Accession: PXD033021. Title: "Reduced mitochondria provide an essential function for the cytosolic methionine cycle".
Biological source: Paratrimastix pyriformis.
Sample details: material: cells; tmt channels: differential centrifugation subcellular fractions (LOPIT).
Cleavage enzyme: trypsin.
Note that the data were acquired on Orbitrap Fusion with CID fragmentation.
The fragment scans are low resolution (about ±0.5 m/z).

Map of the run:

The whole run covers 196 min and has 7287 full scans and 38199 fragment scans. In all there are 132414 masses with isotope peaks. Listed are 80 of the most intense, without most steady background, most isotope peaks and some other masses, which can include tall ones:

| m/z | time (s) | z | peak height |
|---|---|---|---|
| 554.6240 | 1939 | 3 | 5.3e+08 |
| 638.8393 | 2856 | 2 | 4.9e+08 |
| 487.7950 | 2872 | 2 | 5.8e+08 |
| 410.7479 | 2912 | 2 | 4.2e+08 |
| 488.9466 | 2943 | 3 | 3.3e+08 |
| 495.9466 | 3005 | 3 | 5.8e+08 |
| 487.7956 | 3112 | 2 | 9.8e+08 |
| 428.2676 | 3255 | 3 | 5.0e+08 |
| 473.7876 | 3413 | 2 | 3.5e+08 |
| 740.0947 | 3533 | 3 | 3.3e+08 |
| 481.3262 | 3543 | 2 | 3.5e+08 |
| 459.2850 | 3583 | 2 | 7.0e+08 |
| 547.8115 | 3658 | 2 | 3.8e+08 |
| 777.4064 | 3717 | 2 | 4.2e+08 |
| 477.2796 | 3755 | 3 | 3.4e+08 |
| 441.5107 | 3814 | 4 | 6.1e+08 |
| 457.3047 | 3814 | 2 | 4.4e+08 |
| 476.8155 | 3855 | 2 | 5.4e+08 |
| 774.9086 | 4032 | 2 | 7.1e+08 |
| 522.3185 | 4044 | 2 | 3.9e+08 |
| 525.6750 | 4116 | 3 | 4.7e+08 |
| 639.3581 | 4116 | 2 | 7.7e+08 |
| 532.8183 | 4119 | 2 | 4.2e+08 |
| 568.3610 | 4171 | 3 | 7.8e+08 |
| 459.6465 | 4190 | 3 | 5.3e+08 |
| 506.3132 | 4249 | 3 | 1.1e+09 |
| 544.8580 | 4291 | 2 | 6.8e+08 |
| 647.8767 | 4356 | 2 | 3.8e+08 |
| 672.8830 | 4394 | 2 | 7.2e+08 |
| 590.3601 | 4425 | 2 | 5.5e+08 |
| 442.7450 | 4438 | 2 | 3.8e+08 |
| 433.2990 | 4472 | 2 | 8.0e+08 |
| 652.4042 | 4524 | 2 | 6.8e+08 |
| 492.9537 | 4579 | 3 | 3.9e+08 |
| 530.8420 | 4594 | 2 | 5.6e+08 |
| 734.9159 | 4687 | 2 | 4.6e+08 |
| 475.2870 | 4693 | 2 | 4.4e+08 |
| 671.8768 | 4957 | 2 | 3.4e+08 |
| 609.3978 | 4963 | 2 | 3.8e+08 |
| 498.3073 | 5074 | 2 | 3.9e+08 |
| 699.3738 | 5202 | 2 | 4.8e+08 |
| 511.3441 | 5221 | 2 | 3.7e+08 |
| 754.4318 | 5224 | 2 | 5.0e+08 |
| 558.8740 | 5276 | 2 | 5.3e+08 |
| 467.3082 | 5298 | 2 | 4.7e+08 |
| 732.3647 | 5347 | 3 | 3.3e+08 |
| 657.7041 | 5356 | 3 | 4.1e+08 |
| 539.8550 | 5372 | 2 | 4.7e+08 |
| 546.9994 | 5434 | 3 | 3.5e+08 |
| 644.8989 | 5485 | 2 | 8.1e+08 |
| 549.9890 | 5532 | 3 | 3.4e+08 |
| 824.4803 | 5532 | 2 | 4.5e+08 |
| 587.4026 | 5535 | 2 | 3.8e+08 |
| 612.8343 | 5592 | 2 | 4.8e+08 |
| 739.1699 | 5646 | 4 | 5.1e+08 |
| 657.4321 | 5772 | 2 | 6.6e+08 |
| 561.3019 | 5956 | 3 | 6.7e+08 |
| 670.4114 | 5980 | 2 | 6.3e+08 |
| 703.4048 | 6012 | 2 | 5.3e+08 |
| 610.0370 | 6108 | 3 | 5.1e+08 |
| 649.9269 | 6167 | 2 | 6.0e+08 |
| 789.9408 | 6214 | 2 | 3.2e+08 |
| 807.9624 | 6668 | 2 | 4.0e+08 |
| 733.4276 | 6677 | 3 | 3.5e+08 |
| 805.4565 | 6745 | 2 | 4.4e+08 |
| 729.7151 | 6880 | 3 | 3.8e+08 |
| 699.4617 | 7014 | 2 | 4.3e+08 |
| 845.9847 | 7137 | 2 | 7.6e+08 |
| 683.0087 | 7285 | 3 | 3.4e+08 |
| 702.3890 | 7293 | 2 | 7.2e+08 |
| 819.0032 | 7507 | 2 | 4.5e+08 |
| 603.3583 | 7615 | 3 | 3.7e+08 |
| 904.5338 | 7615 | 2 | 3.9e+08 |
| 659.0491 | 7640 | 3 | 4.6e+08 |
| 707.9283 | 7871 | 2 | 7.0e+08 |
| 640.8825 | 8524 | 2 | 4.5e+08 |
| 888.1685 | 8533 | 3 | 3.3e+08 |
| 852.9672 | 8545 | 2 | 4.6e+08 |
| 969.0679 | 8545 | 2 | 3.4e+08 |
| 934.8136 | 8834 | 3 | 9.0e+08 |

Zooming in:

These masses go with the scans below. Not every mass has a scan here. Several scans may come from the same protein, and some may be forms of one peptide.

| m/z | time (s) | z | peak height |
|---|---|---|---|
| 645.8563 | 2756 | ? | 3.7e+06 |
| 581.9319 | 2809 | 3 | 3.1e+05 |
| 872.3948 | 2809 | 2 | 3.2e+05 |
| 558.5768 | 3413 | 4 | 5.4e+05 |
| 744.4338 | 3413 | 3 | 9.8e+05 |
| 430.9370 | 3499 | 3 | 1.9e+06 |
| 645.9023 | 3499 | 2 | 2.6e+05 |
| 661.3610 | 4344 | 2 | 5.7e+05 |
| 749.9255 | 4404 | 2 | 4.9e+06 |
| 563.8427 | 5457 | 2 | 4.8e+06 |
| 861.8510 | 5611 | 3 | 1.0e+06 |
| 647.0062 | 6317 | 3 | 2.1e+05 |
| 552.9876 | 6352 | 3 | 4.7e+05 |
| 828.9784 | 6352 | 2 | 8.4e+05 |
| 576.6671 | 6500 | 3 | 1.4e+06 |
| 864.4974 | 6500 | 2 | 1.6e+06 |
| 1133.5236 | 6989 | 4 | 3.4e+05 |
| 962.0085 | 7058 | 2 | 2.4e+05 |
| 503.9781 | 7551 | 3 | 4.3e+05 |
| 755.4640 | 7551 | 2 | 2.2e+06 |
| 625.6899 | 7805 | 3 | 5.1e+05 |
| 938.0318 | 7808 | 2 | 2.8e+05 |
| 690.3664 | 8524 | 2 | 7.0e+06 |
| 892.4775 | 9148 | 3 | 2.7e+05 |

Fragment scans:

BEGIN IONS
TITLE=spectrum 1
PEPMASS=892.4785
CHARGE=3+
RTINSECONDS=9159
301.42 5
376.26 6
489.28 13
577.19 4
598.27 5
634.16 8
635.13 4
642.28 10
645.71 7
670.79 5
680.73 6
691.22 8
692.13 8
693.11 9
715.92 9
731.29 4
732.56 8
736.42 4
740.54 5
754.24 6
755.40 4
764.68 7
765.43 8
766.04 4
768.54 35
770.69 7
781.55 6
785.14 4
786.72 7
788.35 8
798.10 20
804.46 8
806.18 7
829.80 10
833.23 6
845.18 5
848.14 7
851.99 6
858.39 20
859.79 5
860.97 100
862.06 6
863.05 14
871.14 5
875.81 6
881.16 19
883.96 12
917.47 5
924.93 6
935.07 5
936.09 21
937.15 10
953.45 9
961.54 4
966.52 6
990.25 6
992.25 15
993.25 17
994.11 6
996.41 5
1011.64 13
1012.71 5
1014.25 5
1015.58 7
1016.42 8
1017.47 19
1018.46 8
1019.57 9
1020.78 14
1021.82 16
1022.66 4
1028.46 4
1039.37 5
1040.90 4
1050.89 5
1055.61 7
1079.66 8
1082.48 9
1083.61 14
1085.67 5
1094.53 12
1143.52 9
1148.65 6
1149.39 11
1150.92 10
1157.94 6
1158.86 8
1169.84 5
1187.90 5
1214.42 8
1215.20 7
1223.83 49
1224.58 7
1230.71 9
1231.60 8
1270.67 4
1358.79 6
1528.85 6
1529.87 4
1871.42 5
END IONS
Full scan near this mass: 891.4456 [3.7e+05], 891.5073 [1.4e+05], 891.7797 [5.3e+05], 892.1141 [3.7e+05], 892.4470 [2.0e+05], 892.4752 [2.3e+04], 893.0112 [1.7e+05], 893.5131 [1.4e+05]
Peak annotations: no ion series assigned
Best candidate: no reliable match

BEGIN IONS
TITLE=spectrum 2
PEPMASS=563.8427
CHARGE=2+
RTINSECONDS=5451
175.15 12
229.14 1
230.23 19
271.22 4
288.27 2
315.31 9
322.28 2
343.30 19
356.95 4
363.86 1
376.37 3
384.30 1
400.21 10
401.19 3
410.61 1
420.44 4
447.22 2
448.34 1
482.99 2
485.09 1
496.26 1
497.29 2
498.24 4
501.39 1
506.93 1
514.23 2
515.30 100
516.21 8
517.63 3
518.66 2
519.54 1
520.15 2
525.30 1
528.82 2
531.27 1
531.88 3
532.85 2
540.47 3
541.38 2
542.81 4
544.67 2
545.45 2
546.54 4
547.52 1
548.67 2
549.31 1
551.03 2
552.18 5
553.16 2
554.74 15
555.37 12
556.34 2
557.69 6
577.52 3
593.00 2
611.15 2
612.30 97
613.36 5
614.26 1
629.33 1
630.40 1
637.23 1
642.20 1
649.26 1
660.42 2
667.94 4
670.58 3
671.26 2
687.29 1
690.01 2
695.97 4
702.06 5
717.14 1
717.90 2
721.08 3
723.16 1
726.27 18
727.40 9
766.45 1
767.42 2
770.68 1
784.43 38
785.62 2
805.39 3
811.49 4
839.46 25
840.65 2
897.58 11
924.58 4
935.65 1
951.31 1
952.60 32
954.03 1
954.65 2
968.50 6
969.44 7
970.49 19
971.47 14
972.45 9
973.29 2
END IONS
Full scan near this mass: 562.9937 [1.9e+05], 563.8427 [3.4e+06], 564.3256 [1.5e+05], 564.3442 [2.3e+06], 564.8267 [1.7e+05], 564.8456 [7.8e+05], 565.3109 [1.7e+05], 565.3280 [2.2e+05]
Peak annotations: {"y1": 175.15, "y7": 727.40, "y8": 784.43, "b1": 343.30, "b2": 400.21, "b7": 839.46, "b8": 952.60, "y2-NH3": 271.22, "y8-NH3": 767.42, "a1": 315.31, "a7": 811.49, "a8": 924.58, "y5 or b3": 515.30, "y6 or b4": 612.30, "precursor-H2O²⁺": 554.74, "b2 13C": 401.19, "y8 13C": 785.62, "b7 13C": 840.65}
Best candidate: [+229.1629]-LGDPVGALR
ID confidence: 0.95
Source protein: Cobalamin biosynthesis protein CobT (PAPYR_335, A0ABQ8UVF1)

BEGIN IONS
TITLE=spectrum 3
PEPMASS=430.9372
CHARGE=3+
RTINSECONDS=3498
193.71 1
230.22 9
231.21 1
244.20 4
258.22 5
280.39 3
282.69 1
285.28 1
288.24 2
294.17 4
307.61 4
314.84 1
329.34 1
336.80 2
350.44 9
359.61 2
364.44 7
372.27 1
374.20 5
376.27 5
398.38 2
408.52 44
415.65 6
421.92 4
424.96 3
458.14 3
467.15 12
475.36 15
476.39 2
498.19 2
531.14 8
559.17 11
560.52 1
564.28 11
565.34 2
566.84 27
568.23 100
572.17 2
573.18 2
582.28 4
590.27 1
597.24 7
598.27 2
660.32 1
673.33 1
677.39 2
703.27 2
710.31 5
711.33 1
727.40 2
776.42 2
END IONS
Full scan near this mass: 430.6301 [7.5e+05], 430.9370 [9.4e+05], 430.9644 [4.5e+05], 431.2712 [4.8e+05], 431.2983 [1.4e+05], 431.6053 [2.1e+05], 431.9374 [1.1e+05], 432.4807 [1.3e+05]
Peak annotations: {"y1": 376.27, "y3": 564.28, "b2²⁺": 258.22, "b4²⁺": 364.44, "b2-NH3": 498.19, "y3 13C": 565.34}
Best candidate: [+229.1629]-REVLMGK[+229.1629]
ID confidence: 0.90
Source protein: Glycine-rich RNA binding protein (PAPYR_9071, A0ABQ8U990)

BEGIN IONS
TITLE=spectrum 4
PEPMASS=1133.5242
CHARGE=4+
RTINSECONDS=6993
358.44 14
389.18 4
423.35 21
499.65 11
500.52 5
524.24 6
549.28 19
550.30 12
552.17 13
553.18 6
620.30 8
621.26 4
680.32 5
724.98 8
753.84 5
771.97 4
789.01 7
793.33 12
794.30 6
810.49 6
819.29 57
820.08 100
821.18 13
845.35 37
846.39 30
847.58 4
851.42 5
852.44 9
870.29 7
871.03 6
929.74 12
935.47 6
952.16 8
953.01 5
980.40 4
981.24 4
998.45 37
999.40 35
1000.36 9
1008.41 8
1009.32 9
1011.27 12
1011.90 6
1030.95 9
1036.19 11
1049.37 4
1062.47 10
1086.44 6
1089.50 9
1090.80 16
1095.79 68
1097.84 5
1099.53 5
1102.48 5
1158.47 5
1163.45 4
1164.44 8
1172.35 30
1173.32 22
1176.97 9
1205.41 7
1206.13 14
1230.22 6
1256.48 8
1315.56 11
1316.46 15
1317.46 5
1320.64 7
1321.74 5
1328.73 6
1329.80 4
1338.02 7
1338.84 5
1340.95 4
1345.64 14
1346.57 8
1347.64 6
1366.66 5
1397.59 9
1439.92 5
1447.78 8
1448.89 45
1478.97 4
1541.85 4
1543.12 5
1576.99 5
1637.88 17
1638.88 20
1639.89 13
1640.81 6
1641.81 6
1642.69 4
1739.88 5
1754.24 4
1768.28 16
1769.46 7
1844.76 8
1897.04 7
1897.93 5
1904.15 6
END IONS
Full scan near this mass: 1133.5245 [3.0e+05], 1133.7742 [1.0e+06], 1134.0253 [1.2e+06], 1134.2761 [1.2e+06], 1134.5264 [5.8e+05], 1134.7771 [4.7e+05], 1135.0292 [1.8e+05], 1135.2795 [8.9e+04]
Peak annotations: {"y5": 549.28, "y6": 620.30, "y8": 845.35, "y8²⁺": 423.35, "y9": 1008.41, "y12": 1315.56, "y15": 1637.88, "y15²⁺": 819.29, "y17²⁺": 929.74, "y18²⁺": 1011.27, "y21²⁺": 1176.97, "b2": 358.44, "b4": 552.17, "b5": 680.32, "b7": 851.42, "b8": 998.45, "b11": 1320.64, "b12": 1448.89, "b12²⁺": 724.98, "b14": 1576.99, "b15": 1739.88, "b16²⁺": 952.16, "b19²⁺": 1090.80, "b20²⁺": 1172.35, "b22²⁺": 1256.48, "b25²⁺": 1447.78, "b4 13C": 553.18, "y6 13C": 621.26, "b11 13C": 1321.74, "y15 13C": 1638.88}
Best candidate: [+229.1629]-GAPPQGNM[+15.9949]PPQQGAYYGYGYPAYGYPPQGSYYPQAPYGGR
ID confidence: 0.99
Source protein: Glycine-rich RNA binding protein (PAPYR_9071, A0ABQ8U990)

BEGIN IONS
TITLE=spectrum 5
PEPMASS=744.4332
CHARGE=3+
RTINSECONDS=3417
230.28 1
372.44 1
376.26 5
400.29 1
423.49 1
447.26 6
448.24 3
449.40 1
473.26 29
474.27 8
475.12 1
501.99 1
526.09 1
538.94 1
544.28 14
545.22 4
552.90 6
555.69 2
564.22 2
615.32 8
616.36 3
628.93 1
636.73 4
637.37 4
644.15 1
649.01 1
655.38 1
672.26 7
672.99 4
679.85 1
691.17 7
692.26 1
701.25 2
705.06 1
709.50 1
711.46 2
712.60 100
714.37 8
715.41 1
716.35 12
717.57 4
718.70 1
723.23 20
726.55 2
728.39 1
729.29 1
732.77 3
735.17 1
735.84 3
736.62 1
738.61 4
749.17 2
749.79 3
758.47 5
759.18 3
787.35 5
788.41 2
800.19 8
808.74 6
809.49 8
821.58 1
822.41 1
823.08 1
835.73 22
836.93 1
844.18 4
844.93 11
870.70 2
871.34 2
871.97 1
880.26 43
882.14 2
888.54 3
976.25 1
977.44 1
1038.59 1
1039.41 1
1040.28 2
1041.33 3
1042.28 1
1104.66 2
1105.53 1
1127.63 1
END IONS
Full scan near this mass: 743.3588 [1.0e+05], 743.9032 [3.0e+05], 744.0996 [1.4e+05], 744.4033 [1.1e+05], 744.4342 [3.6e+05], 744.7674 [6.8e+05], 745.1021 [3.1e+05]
Peak annotations: {"y1": 376.26, "y2": 473.26, "y3": 544.28, "y4": 615.32, "y6": 787.35, "y7": 888.54, "b6": 1104.66, "b6²⁺": 552.90, "b8²⁺": 636.73, "b9²⁺": 672.26, "b10²⁺": 723.23, "b13²⁺": 844.93, "b14²⁺": 880.26, "y5 or b2": 716.35, "b13-H2O²⁺ or b13-NH3²⁺": 835.73, "y2 13C": 474.27, "y3 13C": 545.22, "y4 13C": 616.36, "y6 13C": 788.41, "b6 13C": 1105.53}
Best candidate: [+229.1629]-EK[+229.1629]EASTPAATATAAPK[+229.1629]
ID confidence: 0.99
Source protein: Uncharacterized protein (PAPYR_2206, A0ABQ8UPT8)

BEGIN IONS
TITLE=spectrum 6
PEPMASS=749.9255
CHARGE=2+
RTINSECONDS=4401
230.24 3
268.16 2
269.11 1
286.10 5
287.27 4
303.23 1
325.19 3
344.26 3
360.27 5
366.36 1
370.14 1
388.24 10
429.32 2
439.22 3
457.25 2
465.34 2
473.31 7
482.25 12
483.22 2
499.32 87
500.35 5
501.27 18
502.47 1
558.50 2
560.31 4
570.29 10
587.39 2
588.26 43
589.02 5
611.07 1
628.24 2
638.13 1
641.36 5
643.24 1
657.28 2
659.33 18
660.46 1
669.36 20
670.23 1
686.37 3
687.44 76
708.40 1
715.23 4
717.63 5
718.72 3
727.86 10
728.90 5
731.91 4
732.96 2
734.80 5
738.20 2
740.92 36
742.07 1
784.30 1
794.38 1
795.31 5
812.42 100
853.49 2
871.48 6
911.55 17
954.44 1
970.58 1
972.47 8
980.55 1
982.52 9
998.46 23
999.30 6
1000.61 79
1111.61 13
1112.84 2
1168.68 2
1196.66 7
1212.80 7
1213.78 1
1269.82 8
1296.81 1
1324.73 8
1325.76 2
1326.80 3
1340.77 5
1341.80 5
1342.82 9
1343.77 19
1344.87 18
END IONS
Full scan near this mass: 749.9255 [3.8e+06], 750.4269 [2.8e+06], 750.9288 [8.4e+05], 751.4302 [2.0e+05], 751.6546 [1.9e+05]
Peak annotations: {"y3": 303.23, "y4": 360.27, "y5": 473.31, "y6": 560.31, "y7": 657.28, "y9": 871.48, "y10": 1000.61, "y10²⁺": 501.27, "b3": 499.32, "b4": 628.24, "b10": 1196.66, "b12": 1324.73, "y3-NH3": 286.10, "y10-H2O": 982.52, "b3-NH3": 482.25, "a7": 911.55, "a9": 1111.61, "precursor-H2O²⁺": 740.92, "b3-NH3 13C": 483.22, "b3 13C": 500.35, "b12 13C": 1325.76}
Best candidate: [+229.1629]-ATPETLPSLGGAR
ID confidence: 0.80
Source protein: Uncharacterized protein (PAPYR_2007, A0ABQ8URG8), if the peptide is right

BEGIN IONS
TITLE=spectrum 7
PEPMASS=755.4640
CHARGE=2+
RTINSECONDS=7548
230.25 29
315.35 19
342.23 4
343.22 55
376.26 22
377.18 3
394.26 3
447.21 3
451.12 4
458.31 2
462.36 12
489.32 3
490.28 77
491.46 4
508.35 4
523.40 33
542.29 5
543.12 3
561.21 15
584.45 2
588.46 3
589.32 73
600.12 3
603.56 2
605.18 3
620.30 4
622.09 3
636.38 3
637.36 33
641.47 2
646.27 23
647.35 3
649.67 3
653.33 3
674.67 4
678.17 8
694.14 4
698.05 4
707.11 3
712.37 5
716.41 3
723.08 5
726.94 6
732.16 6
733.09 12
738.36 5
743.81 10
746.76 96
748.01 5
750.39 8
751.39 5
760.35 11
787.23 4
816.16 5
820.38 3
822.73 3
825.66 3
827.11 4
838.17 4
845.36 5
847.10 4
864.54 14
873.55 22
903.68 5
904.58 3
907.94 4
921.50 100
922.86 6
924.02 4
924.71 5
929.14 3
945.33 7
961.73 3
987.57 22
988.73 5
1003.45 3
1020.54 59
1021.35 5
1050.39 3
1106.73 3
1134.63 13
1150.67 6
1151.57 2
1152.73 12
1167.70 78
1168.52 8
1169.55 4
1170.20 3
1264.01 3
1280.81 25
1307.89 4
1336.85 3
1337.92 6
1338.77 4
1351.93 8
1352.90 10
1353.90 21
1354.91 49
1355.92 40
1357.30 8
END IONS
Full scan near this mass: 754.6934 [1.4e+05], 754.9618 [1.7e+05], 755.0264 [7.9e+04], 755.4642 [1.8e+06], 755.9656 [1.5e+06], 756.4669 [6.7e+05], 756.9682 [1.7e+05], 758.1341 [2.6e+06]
Peak annotations: {"y1": 376.26, "y2": 523.40, "y3": 637.36, "y4": 750.39, "y5": 864.54, "y6": 921.50, "y7": 1020.54, "y8": 1167.70, "b1": 343.22, "b2": 490.28, "b3": 589.32, "b4": 646.27, "b5": 760.35, "b6": 873.55, "b7": 987.57, "b8": 1134.63, "y3-NH3": 620.30, "y8-NH3": 1150.67, "a1": 315.35, "a2": 462.36, "precursor-H2O²⁺": 746.76, "y1 13C": 377.18, "b2 13C": 491.46, "b4 13C": 647.35, "y4 13C": 751.39, "b7 13C": 988.73, "y7 13C": 1021.35, "y8-NH3 13C": 1151.57, "y8 13C": 1168.52}
Best candidate: [+229.1629]-LFVGNLNFK[+229.1629]
ID confidence: 0.99
Source protein: Glycine-rich RNA binding protein (PAPYR_9071, A0ABQ8U990)

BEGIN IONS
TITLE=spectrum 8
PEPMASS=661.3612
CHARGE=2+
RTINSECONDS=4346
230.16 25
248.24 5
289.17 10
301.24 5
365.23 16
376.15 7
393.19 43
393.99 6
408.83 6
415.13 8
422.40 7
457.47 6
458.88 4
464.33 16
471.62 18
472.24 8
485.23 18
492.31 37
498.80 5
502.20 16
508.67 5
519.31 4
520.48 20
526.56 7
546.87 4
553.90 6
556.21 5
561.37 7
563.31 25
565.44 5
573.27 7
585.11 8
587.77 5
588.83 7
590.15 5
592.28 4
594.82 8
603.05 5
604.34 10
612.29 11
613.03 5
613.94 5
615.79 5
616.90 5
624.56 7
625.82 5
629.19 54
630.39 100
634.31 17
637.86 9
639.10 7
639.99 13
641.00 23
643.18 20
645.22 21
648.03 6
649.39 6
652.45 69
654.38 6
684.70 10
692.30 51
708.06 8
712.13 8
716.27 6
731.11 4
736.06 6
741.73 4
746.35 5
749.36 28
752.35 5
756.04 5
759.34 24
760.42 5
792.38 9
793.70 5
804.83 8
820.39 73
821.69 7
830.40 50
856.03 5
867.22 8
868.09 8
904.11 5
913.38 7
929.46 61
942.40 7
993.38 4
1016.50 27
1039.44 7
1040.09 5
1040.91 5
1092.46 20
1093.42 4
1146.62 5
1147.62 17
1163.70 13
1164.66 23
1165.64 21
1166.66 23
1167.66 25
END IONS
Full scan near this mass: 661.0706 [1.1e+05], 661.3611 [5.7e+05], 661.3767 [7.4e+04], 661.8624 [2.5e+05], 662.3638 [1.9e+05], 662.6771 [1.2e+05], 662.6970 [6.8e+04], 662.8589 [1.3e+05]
Peak annotations: {"y4": 502.20, "y5": 573.27, "y6": 630.39, "y7": 759.34, "y8": 830.40, "y9": 929.46, "b1": 393.19, "b2": 492.31, "b3": 563.31, "b4": 692.30, "b5": 749.36, "b6": 820.39, "b8": 1016.50, "b9": 1147.62, "y2-NH3": 289.17, "y4-NH3": 485.23, "y5-NH3": 556.21, "y6-H2O": 612.29, "a1": 365.23, "a2": 464.33, "a6": 792.38, "precursor-H2O²⁺": 652.45, "y7 13C": 760.42}
Best candidate: [+229.1629]-YVAEGAPVMR
ID confidence: 0.99
Source protein: MYND-type domain-containing protein (PAPYR_397, A0ABQ8UVL0)

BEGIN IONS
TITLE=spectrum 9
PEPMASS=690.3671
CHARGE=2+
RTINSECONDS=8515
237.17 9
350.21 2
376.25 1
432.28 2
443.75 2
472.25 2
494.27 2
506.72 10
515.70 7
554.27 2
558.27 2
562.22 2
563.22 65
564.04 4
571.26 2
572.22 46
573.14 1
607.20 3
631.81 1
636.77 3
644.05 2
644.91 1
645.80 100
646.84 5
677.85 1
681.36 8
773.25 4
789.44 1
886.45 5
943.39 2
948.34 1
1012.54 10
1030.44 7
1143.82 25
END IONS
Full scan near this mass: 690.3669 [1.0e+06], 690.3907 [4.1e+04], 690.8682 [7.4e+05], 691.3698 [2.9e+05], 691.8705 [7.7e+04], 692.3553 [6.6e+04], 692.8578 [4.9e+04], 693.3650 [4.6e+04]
Peak annotations: {"y2": 237.17, "y3": 350.21, "y5": 494.27, "y6": 607.20, "b5": 773.25, "b6": 886.45, "b8": 1030.44, "b9": 1143.82, "b8-H2O": 1012.54, "precursor-H2O²⁺": 681.36}
Best candidate: [+229.1629]-TTPDELGSLFA
ID confidence: 0.99
Source protein: Glycine-rich RNA binding protein (PAPYR_9071, A0ABQ8U990)

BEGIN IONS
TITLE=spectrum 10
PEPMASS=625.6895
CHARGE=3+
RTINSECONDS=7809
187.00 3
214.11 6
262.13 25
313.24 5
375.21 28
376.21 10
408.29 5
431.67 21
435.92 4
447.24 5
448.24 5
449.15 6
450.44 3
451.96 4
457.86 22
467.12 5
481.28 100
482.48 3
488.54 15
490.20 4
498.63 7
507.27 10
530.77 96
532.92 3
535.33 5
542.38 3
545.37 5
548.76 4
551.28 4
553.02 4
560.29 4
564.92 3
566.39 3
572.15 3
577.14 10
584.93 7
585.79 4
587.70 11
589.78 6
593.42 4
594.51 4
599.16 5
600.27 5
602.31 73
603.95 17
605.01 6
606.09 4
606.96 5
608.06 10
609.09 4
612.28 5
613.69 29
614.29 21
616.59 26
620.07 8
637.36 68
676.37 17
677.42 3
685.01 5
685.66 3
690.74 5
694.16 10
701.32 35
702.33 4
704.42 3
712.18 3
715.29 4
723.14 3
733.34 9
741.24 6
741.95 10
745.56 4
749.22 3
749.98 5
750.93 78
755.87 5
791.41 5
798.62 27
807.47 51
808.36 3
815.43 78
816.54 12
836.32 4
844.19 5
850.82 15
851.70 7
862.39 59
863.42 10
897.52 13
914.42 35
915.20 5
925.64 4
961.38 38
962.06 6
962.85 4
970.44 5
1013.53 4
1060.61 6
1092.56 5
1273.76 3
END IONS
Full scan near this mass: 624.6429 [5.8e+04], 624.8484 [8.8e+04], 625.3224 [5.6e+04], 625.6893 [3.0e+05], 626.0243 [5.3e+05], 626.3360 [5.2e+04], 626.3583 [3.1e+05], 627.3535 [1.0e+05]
Peak annotations: {"y2": 262.13, "y3": 375.21, "y5": 602.31, "y6": 701.32, "y7": 815.43, "y7²⁺": 408.29, "y8": 914.42, "y8²⁺": 457.86, "y9": 1013.53, "y9²⁺": 507.27, "y11²⁺": 600.27, "y14²⁺": 749.98, "b3": 577.14, "b4": 676.37, "b5": 733.34, "b6": 862.39, "b6²⁺": 431.67, "b7": 961.38, "b7²⁺": 481.28, "b8": 1060.61, "b8²⁺": 530.77, "b9²⁺": 587.70, "b10": 1273.76, "b10²⁺": 637.36, "b11²⁺": 694.16, "b12²⁺": 750.93, "b13²⁺": 807.47, "b14²⁺": 850.82, "y8-NH3": 897.52, "b12-H2O²⁺": 741.95, "b13-H2O²⁺": 798.62, "y3 13C": 376.21, "b4 13C": 677.42, "y6 13C": 702.33, "y7 13C": 816.54, "b6 13C": 863.42}
Best candidate: [+229.1629]-FAEVGEVVNVNIISR
ID confidence: 0.99
Source protein: Glycine-rich RNA binding protein (PAPYR_9071, A0ABQ8U990)

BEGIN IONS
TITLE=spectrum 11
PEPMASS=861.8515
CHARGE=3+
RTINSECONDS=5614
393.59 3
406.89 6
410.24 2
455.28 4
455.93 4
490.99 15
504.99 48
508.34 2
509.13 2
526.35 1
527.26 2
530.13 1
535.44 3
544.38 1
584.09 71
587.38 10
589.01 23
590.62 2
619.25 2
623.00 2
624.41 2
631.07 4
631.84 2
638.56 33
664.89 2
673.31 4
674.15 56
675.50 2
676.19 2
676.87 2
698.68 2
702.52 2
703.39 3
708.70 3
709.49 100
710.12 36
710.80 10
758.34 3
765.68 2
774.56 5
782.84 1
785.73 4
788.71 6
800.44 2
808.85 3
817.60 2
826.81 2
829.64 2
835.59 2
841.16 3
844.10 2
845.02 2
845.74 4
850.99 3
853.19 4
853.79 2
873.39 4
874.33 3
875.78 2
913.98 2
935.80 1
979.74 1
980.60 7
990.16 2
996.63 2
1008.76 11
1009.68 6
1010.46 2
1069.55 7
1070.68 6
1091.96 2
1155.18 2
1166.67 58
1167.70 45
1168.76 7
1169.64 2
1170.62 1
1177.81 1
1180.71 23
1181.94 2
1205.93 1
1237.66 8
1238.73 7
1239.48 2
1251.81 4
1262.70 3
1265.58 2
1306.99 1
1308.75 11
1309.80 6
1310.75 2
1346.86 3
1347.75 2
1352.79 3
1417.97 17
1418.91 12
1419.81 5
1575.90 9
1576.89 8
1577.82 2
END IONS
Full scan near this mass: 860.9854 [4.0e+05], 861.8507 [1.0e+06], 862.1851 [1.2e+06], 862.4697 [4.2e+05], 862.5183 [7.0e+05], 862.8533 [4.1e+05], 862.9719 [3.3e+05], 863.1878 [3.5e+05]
Peak annotations: {"y6": 703.39, "y7": 774.56, "y10": 1069.55, "y10²⁺": 535.44, "y11": 1166.67, "y11²⁺": 584.09, "y12": 1237.66, "y13": 1308.75, "y16": 1575.90, "b1": 587.38, "b3²⁺": 406.89, "b4²⁺": 455.28, "b5": 1008.76, "b5²⁺": 504.99, "b7²⁺": 589.01, "b8²⁺": 638.56, "b9": 1346.86, "b9²⁺": 674.15, "b10": 1417.97, "b10²⁺": 709.49, "b5 13C": 1009.68, "y11 13C": 1167.70, "y12 13C": 1238.73, "y13 13C": 1309.80, "b9 13C": 1347.75, "b10 13C": 1418.91, "y16 13C": 1576.89}
Best candidate: [+229.1629]-K[+229.1629]PQPVPAVAAPPVVAQTAEVR
ID confidence: 0.99
Source protein: Cobalamin biosynthesis protein CobT (PAPYR_335, A0ABQ8UVF1)

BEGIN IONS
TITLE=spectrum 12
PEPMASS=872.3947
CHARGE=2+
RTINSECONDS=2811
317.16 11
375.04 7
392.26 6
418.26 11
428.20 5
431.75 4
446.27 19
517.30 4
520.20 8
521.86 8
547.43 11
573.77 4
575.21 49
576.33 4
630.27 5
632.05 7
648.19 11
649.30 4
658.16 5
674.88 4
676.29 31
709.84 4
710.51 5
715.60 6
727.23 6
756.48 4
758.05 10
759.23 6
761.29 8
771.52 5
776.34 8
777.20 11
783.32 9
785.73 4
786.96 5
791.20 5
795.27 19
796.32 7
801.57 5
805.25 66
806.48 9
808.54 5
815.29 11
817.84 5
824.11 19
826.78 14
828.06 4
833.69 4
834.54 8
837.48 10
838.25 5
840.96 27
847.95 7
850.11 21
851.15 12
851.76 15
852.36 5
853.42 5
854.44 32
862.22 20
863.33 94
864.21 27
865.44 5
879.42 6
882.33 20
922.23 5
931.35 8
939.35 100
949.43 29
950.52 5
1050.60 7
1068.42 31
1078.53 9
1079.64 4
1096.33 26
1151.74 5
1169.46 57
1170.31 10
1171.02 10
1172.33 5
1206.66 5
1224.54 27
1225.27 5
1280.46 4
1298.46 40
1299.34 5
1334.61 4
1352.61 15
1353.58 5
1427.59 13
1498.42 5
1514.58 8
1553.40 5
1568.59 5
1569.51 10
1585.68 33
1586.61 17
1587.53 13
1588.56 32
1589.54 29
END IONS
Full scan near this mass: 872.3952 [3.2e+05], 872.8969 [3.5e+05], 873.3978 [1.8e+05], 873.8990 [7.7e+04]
Peak annotations: {"y3": 392.26, "y4": 520.20, "y5": 648.19, "y6": 795.27, "y7": 882.33, "y8": 939.35, "y9": 1068.42, "y10": 1169.46, "y11": 1298.46, "y12": 1427.59, "b1": 317.16, "b2": 446.27, "b3": 575.21, "b4": 676.29, "b5": 805.25, "b6": 862.22, "b7": 949.43, "b8": 1096.33, "b9": 1224.54, "b10": 1352.61, "b12": 1569.51, "y3-NH3": 375.04, "y5-H2O": 630.27, "y11-H2O": 1280.46, "b2-H2O": 428.20, "b7-H2O": 931.35, "b8-H2O": 1078.53, "b10-H2O": 1334.61, "a2": 418.26, "precursor-H2O²⁺": 863.33, "b3 13C": 576.33, "y5 13C": 649.30, "y6 13C": 796.32, "b7 13C": 950.52, "b8-H2O 13C": 1079.64, "y10 13C": 1170.31, "y11 13C": 1299.34, "b10 13C": 1353.58}
Best candidate: [+229.1629]-SEETEGSFQQC[+57.0215]GR
ID confidence: 0.99
Source protein: MYND-type domain-containing protein (PAPYR_397, A0ABQ8UVL0)

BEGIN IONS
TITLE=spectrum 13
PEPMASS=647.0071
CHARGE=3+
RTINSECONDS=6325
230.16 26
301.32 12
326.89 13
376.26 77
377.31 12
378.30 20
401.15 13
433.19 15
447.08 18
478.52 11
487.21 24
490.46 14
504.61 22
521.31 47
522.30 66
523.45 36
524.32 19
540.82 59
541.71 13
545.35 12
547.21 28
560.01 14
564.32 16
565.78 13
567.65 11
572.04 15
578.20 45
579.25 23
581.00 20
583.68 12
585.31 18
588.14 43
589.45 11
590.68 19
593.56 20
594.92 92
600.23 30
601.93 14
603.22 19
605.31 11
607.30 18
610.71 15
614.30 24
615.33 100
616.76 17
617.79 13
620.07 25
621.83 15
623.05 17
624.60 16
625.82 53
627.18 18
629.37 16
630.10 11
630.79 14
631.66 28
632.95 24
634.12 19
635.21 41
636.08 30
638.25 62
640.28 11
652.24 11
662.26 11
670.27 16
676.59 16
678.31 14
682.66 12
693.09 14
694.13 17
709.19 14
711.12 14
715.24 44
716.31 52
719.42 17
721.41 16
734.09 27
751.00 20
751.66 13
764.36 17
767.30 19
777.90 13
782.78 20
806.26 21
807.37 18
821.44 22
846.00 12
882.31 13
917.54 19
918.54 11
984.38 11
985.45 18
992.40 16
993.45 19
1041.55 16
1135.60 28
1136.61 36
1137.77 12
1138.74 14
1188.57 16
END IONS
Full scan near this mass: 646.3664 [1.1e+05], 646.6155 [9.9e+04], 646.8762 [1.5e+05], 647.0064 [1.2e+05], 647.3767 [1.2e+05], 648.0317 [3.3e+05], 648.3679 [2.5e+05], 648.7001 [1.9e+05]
Peak annotations: {"y1": 376.26, "y3": 652.24, "y6²⁺": 478.52, "y7²⁺": 560.01, "y8²⁺": 588.14, "b2": 401.15, "b3": 564.32, "b5": 764.36, "b6": 821.44, "b7": 984.38, "b8": 1041.55, "b8²⁺": 521.31, "b9": 1188.57, "b9²⁺": 594.92, "y1 13C": 377.31}
Best candidate: [+229.1629]-GNYSLGYGFVEM[+15.9949]K[+229.1629]
ID confidence: 0.99
Source protein: Glycine-rich RNA binding protein (PAPYR_9071, A0ABQ8U990)

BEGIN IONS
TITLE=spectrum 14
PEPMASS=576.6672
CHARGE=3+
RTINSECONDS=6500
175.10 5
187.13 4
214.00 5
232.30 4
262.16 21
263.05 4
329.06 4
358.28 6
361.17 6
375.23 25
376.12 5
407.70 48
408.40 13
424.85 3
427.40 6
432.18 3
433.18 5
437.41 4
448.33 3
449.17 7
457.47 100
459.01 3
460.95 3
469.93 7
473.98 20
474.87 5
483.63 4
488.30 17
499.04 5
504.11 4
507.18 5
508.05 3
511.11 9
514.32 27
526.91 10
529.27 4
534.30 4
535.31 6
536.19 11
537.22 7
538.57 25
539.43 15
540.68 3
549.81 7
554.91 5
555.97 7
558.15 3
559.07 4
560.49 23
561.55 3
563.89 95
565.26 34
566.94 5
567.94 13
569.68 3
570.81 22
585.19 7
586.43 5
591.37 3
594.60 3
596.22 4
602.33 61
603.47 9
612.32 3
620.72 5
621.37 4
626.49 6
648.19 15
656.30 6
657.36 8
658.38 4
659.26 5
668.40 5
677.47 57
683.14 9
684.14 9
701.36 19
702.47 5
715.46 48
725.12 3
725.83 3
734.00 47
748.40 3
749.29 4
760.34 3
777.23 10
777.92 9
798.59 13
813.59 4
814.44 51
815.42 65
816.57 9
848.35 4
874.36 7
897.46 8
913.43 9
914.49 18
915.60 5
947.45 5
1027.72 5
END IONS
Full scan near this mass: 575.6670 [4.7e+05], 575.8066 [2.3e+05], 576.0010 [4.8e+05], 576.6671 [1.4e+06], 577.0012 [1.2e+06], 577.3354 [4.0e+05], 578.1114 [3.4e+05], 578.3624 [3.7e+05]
Relative to scan 10, this peptide measures about 147.07 Da lighter. The peaks in common include scan 10's y2, y3, y5, y6, y7, y7²⁺ and y8. Shifted by that mass, divided by the ion's charge: scan 10's b4 to 529.27 (b3 here), b6 to 715.46 (b5 here), b7 to 814.44 (b6 here), b8 to 913.43 (b7 here), b8²⁺ to 457.47 (b7²⁺ here).
Peak annotations: {"y1": 175.10, "y2": 262.16, "y3": 375.23, "y4": 488.30, "y5": 602.33, "y6": 701.36, "y7": 815.42, "y7²⁺": 408.40, "y8": 914.49, "b3": 529.27, "b5": 715.46, "b6": 814.44, "b7": 913.43, "b7²⁺": 457.47, "b8²⁺": 514.32, "b9²⁺": 563.89, "b11²⁺": 677.47, "b12²⁺": 734.00, "b13²⁺": 777.92, "y8-NH3": 897.46, "precursor-H2O³⁺": 570.81, "y3 13C": 376.12, "y5 13C": 603.47, "y6 13C": 702.47, "y7 13C": 816.57, "y8 13C": 915.60}
Best candidate: [+229.1629]-AEVGEVVNVNIISR
ID confidence: 0.99
Source protein: Glycine-rich RNA binding protein (PAPYR_9071, A0ABQ8U990)

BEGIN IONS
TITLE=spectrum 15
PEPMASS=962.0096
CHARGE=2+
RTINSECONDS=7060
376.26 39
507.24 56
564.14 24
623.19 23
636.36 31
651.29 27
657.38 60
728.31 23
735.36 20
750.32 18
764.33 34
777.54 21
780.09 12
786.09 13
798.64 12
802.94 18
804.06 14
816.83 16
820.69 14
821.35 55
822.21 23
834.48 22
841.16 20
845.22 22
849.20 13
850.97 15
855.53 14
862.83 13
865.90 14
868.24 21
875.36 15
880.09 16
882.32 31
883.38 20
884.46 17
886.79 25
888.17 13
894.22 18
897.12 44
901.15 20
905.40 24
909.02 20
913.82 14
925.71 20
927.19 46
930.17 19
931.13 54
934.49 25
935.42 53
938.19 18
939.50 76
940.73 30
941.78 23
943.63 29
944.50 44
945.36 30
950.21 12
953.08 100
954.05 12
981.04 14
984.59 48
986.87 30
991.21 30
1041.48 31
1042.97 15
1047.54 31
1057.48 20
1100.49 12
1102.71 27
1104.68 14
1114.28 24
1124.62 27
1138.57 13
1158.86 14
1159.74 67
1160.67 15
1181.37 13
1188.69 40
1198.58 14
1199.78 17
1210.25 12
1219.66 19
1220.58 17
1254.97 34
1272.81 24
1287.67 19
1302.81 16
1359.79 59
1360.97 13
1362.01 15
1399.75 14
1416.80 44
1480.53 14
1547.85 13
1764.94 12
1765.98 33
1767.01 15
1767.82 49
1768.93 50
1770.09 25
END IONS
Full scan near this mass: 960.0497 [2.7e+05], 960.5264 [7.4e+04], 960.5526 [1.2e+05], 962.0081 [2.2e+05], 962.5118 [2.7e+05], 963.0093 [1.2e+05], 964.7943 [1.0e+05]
Against scan 13, this peptide measures about 15.99 Da lighter. The peaks in common include scan 13's b3, b5, b6, b7, b8, b9 and y1. Shifted by that mass: scan 13's y3 to 636.36.
Peak annotations: {"y1": 376.26, "y2": 507.24, "y3": 636.36, "y4": 735.36, "y5": 882.32, "y6": 939.50, "y7": 1102.71, "y8": 1159.74, "y9": 1272.81, "y10": 1359.79, "b3": 564.14, "b4": 651.29, "b5": 764.33, "b6": 821.35, "b7": 984.59, "b8": 1041.48, "b9": 1188.69, "b10": 1287.67, "b11": 1416.80, "b12": 1547.85, "b11-NH3": 1399.75, "a4": 623.19, "precursor-H2O²⁺": 953.08, "b6 13C": 822.21, "y5 13C": 883.38, "y8 13C": 1160.67, "y10 13C": 1360.97}
Best candidate: [+229.1629]-GNYSLGYGFVEMK[+229.1629]
ID confidence: 0.99
Source protein: Glycine-rich RNA binding protein (PAPYR_9071, A0ABQ8U990)

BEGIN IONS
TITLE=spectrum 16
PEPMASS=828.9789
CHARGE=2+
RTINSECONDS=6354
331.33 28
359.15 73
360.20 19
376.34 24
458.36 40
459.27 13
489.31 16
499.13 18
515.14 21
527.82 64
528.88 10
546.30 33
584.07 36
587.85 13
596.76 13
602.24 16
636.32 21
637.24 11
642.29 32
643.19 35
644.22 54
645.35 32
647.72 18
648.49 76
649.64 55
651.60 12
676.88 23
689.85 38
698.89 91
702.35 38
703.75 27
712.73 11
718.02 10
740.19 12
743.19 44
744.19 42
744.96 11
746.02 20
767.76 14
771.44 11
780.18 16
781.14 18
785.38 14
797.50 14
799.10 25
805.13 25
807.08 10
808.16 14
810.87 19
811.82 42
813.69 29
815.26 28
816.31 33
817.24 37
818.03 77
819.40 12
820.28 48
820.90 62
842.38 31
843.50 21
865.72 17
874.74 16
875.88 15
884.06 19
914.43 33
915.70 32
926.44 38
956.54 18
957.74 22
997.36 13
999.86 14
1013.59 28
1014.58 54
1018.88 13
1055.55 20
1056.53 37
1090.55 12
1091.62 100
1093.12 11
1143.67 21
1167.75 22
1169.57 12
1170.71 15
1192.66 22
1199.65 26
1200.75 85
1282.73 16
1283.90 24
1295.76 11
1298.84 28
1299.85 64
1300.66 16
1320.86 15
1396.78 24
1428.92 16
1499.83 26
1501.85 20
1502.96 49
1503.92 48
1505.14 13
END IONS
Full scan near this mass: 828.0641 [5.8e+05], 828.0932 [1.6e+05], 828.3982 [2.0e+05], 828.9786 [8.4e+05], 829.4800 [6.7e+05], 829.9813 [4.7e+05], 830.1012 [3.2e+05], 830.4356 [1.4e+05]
Relative to scan 14, this peptide measures about 71.04 Da lighter. Recurring here: scan 14's y5, y7 and y8. Moved by the same mass: scan 14's b3 to 458.36 (b2 here), b5 to 644.22 (b4 here), b6 to 743.19 (b5 here), b7 to 842.38 (b6 here).
Peak annotations: {"y5": 602.24, "y7": 815.26, "y8": 914.43, "y9": 1013.59, "y11": 1199.65, "y12": 1298.84, "b1": 359.15, "b2": 458.36, "b3": 515.14, "b4": 644.22, "b5": 743.19, "b6": 842.38, "b7": 956.54, "b8": 1055.55, "b9": 1169.57, "b10": 1282.73, "precursor-H2O²⁺": 820.28, "b1 13C": 360.20, "b2 13C": 459.27, "b6 13C": 843.50}
Best candidate: [+229.1629]-EVGEVVNVNIISR
ID confidence: 0.99
Source protein: Glycine-rich RNA binding protein (PAPYR_9071, A0ABQ8U990)

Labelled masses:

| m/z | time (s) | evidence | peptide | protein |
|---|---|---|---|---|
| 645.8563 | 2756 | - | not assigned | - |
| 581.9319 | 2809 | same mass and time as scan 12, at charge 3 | [+229.1629]-SEETEGSFQQC[+57.0215]GR | MYND-type domain-containing protein (A0ABQ8UVL0) |
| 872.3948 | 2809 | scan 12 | [+229.1629]-SEETEGSFQQC[+57.0215]GR | MYND-type domain-containing protein (A0ABQ8UVL0) |
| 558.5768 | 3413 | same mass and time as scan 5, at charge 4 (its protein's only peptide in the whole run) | [+229.1629]-EK[+229.1629]EASTPAATATAAPK[+229.1629] | Uncharacterized protein (A0ABQ8UPT8) (rests on one peptide) |
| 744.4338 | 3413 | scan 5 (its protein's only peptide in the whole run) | [+229.1629]-EK[+229.1629]EASTPAATATAAPK[+229.1629] | Uncharacterized protein (A0ABQ8UPT8) (rests on one peptide) |
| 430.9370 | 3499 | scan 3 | [+229.1629]-REVLMGK[+229.1629] | Glycine-rich RNA binding protein (A0ABQ8U990) |
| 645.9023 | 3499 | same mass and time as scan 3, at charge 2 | [+229.1629]-REVLMGK[+229.1629] | Glycine-rich RNA binding protein (A0ABQ8U990) |
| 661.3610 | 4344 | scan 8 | [+229.1629]-YVAEGAPVMR | MYND-type domain-containing protein (A0ABQ8UVL0) |
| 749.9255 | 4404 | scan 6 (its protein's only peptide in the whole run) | [+229.1629]-ATPETLPSLGGAR (uncertain) | Uncharacterized protein (A0ABQ8URG8), if the peptide is right (rests on one peptide) |
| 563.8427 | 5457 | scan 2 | [+229.1629]-LGDPVGALR | Cobalamin biosynthesis protein CobT (A0ABQ8UVF1) |
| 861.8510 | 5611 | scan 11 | [+229.1629]-K[+229.1629]PQPVPAVAAPPVVAQTAEVR | Cobalamin biosynthesis protein CobT (A0ABQ8UVF1) |
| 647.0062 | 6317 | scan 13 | [+229.1629]-GNYSLGYGFVEM[+15.9949]K[+229.1629] | Glycine-rich RNA binding protein (A0ABQ8U990) |
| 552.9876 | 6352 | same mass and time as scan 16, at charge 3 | [+229.1629]-EVGEVVNVNIISR | Glycine-rich RNA binding protein (A0ABQ8U990) |
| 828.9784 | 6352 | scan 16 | [+229.1629]-EVGEVVNVNIISR | Glycine-rich RNA binding protein (A0ABQ8U990) |
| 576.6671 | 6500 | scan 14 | [+229.1629]-AEVGEVVNVNIISR | Glycine-rich RNA binding protein (A0ABQ8U990) |
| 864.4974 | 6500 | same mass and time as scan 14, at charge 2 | [+229.1629]-AEVGEVVNVNIISR | Glycine-rich RNA binding protein (A0ABQ8U990) |
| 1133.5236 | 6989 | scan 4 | [+229.1629]-GAPPQGNM[+15.9949]PPQQGAYYGYGYPAYGYPPQGSYYPQAPYGGR | Glycine-rich RNA binding protein (A0ABQ8U990) |
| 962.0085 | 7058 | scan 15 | [+229.1629]-GNYSLGYGFVEMK[+229.1629] | Glycine-rich RNA binding protein (A0ABQ8U990) |
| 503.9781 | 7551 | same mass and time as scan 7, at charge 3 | [+229.1629]-LFVGNLNFK[+229.1629] | Glycine-rich RNA binding protein (A0ABQ8U990) |
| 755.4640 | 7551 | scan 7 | [+229.1629]-LFVGNLNFK[+229.1629] | Glycine-rich RNA binding protein (A0ABQ8U990) |
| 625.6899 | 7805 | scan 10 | [+229.1629]-FAEVGEVVNVNIISR | Glycine-rich RNA binding protein (A0ABQ8U990) |
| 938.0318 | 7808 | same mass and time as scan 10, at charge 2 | [+229.1629]-FAEVGEVVNVNIISR | Glycine-rich RNA binding protein (A0ABQ8U990) |
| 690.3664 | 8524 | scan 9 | [+229.1629]-TTPDELGSLFA | Glycine-rich RNA binding protein (A0ABQ8U990) |
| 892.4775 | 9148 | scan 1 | not assigned | - |

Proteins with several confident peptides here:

- Scans 2 and 11: 2 peptides of Cobalamin biosynthesis protein CobT (PAPYR_335, A0ABQ8UVF1). These scans cover residues 215-223 and 1360-1380 of its 1450 residues.
- Scans 3, 4, 7, 9, 10, 13, 14, 15 and 16: 8 peptides of Glycine-rich RNA binding protein (PAPYR_9071, A0ABQ8U990). These scans cover residues 212-218, 288-333 and 388-427 of its 547 residues.
- Scans 8 and 12: 2 peptides of MYND-type domain-containing protein (PAPYR_397, A0ABQ8UVL0). These scans cover residues 10-22 and 327-336 of its 460 residues.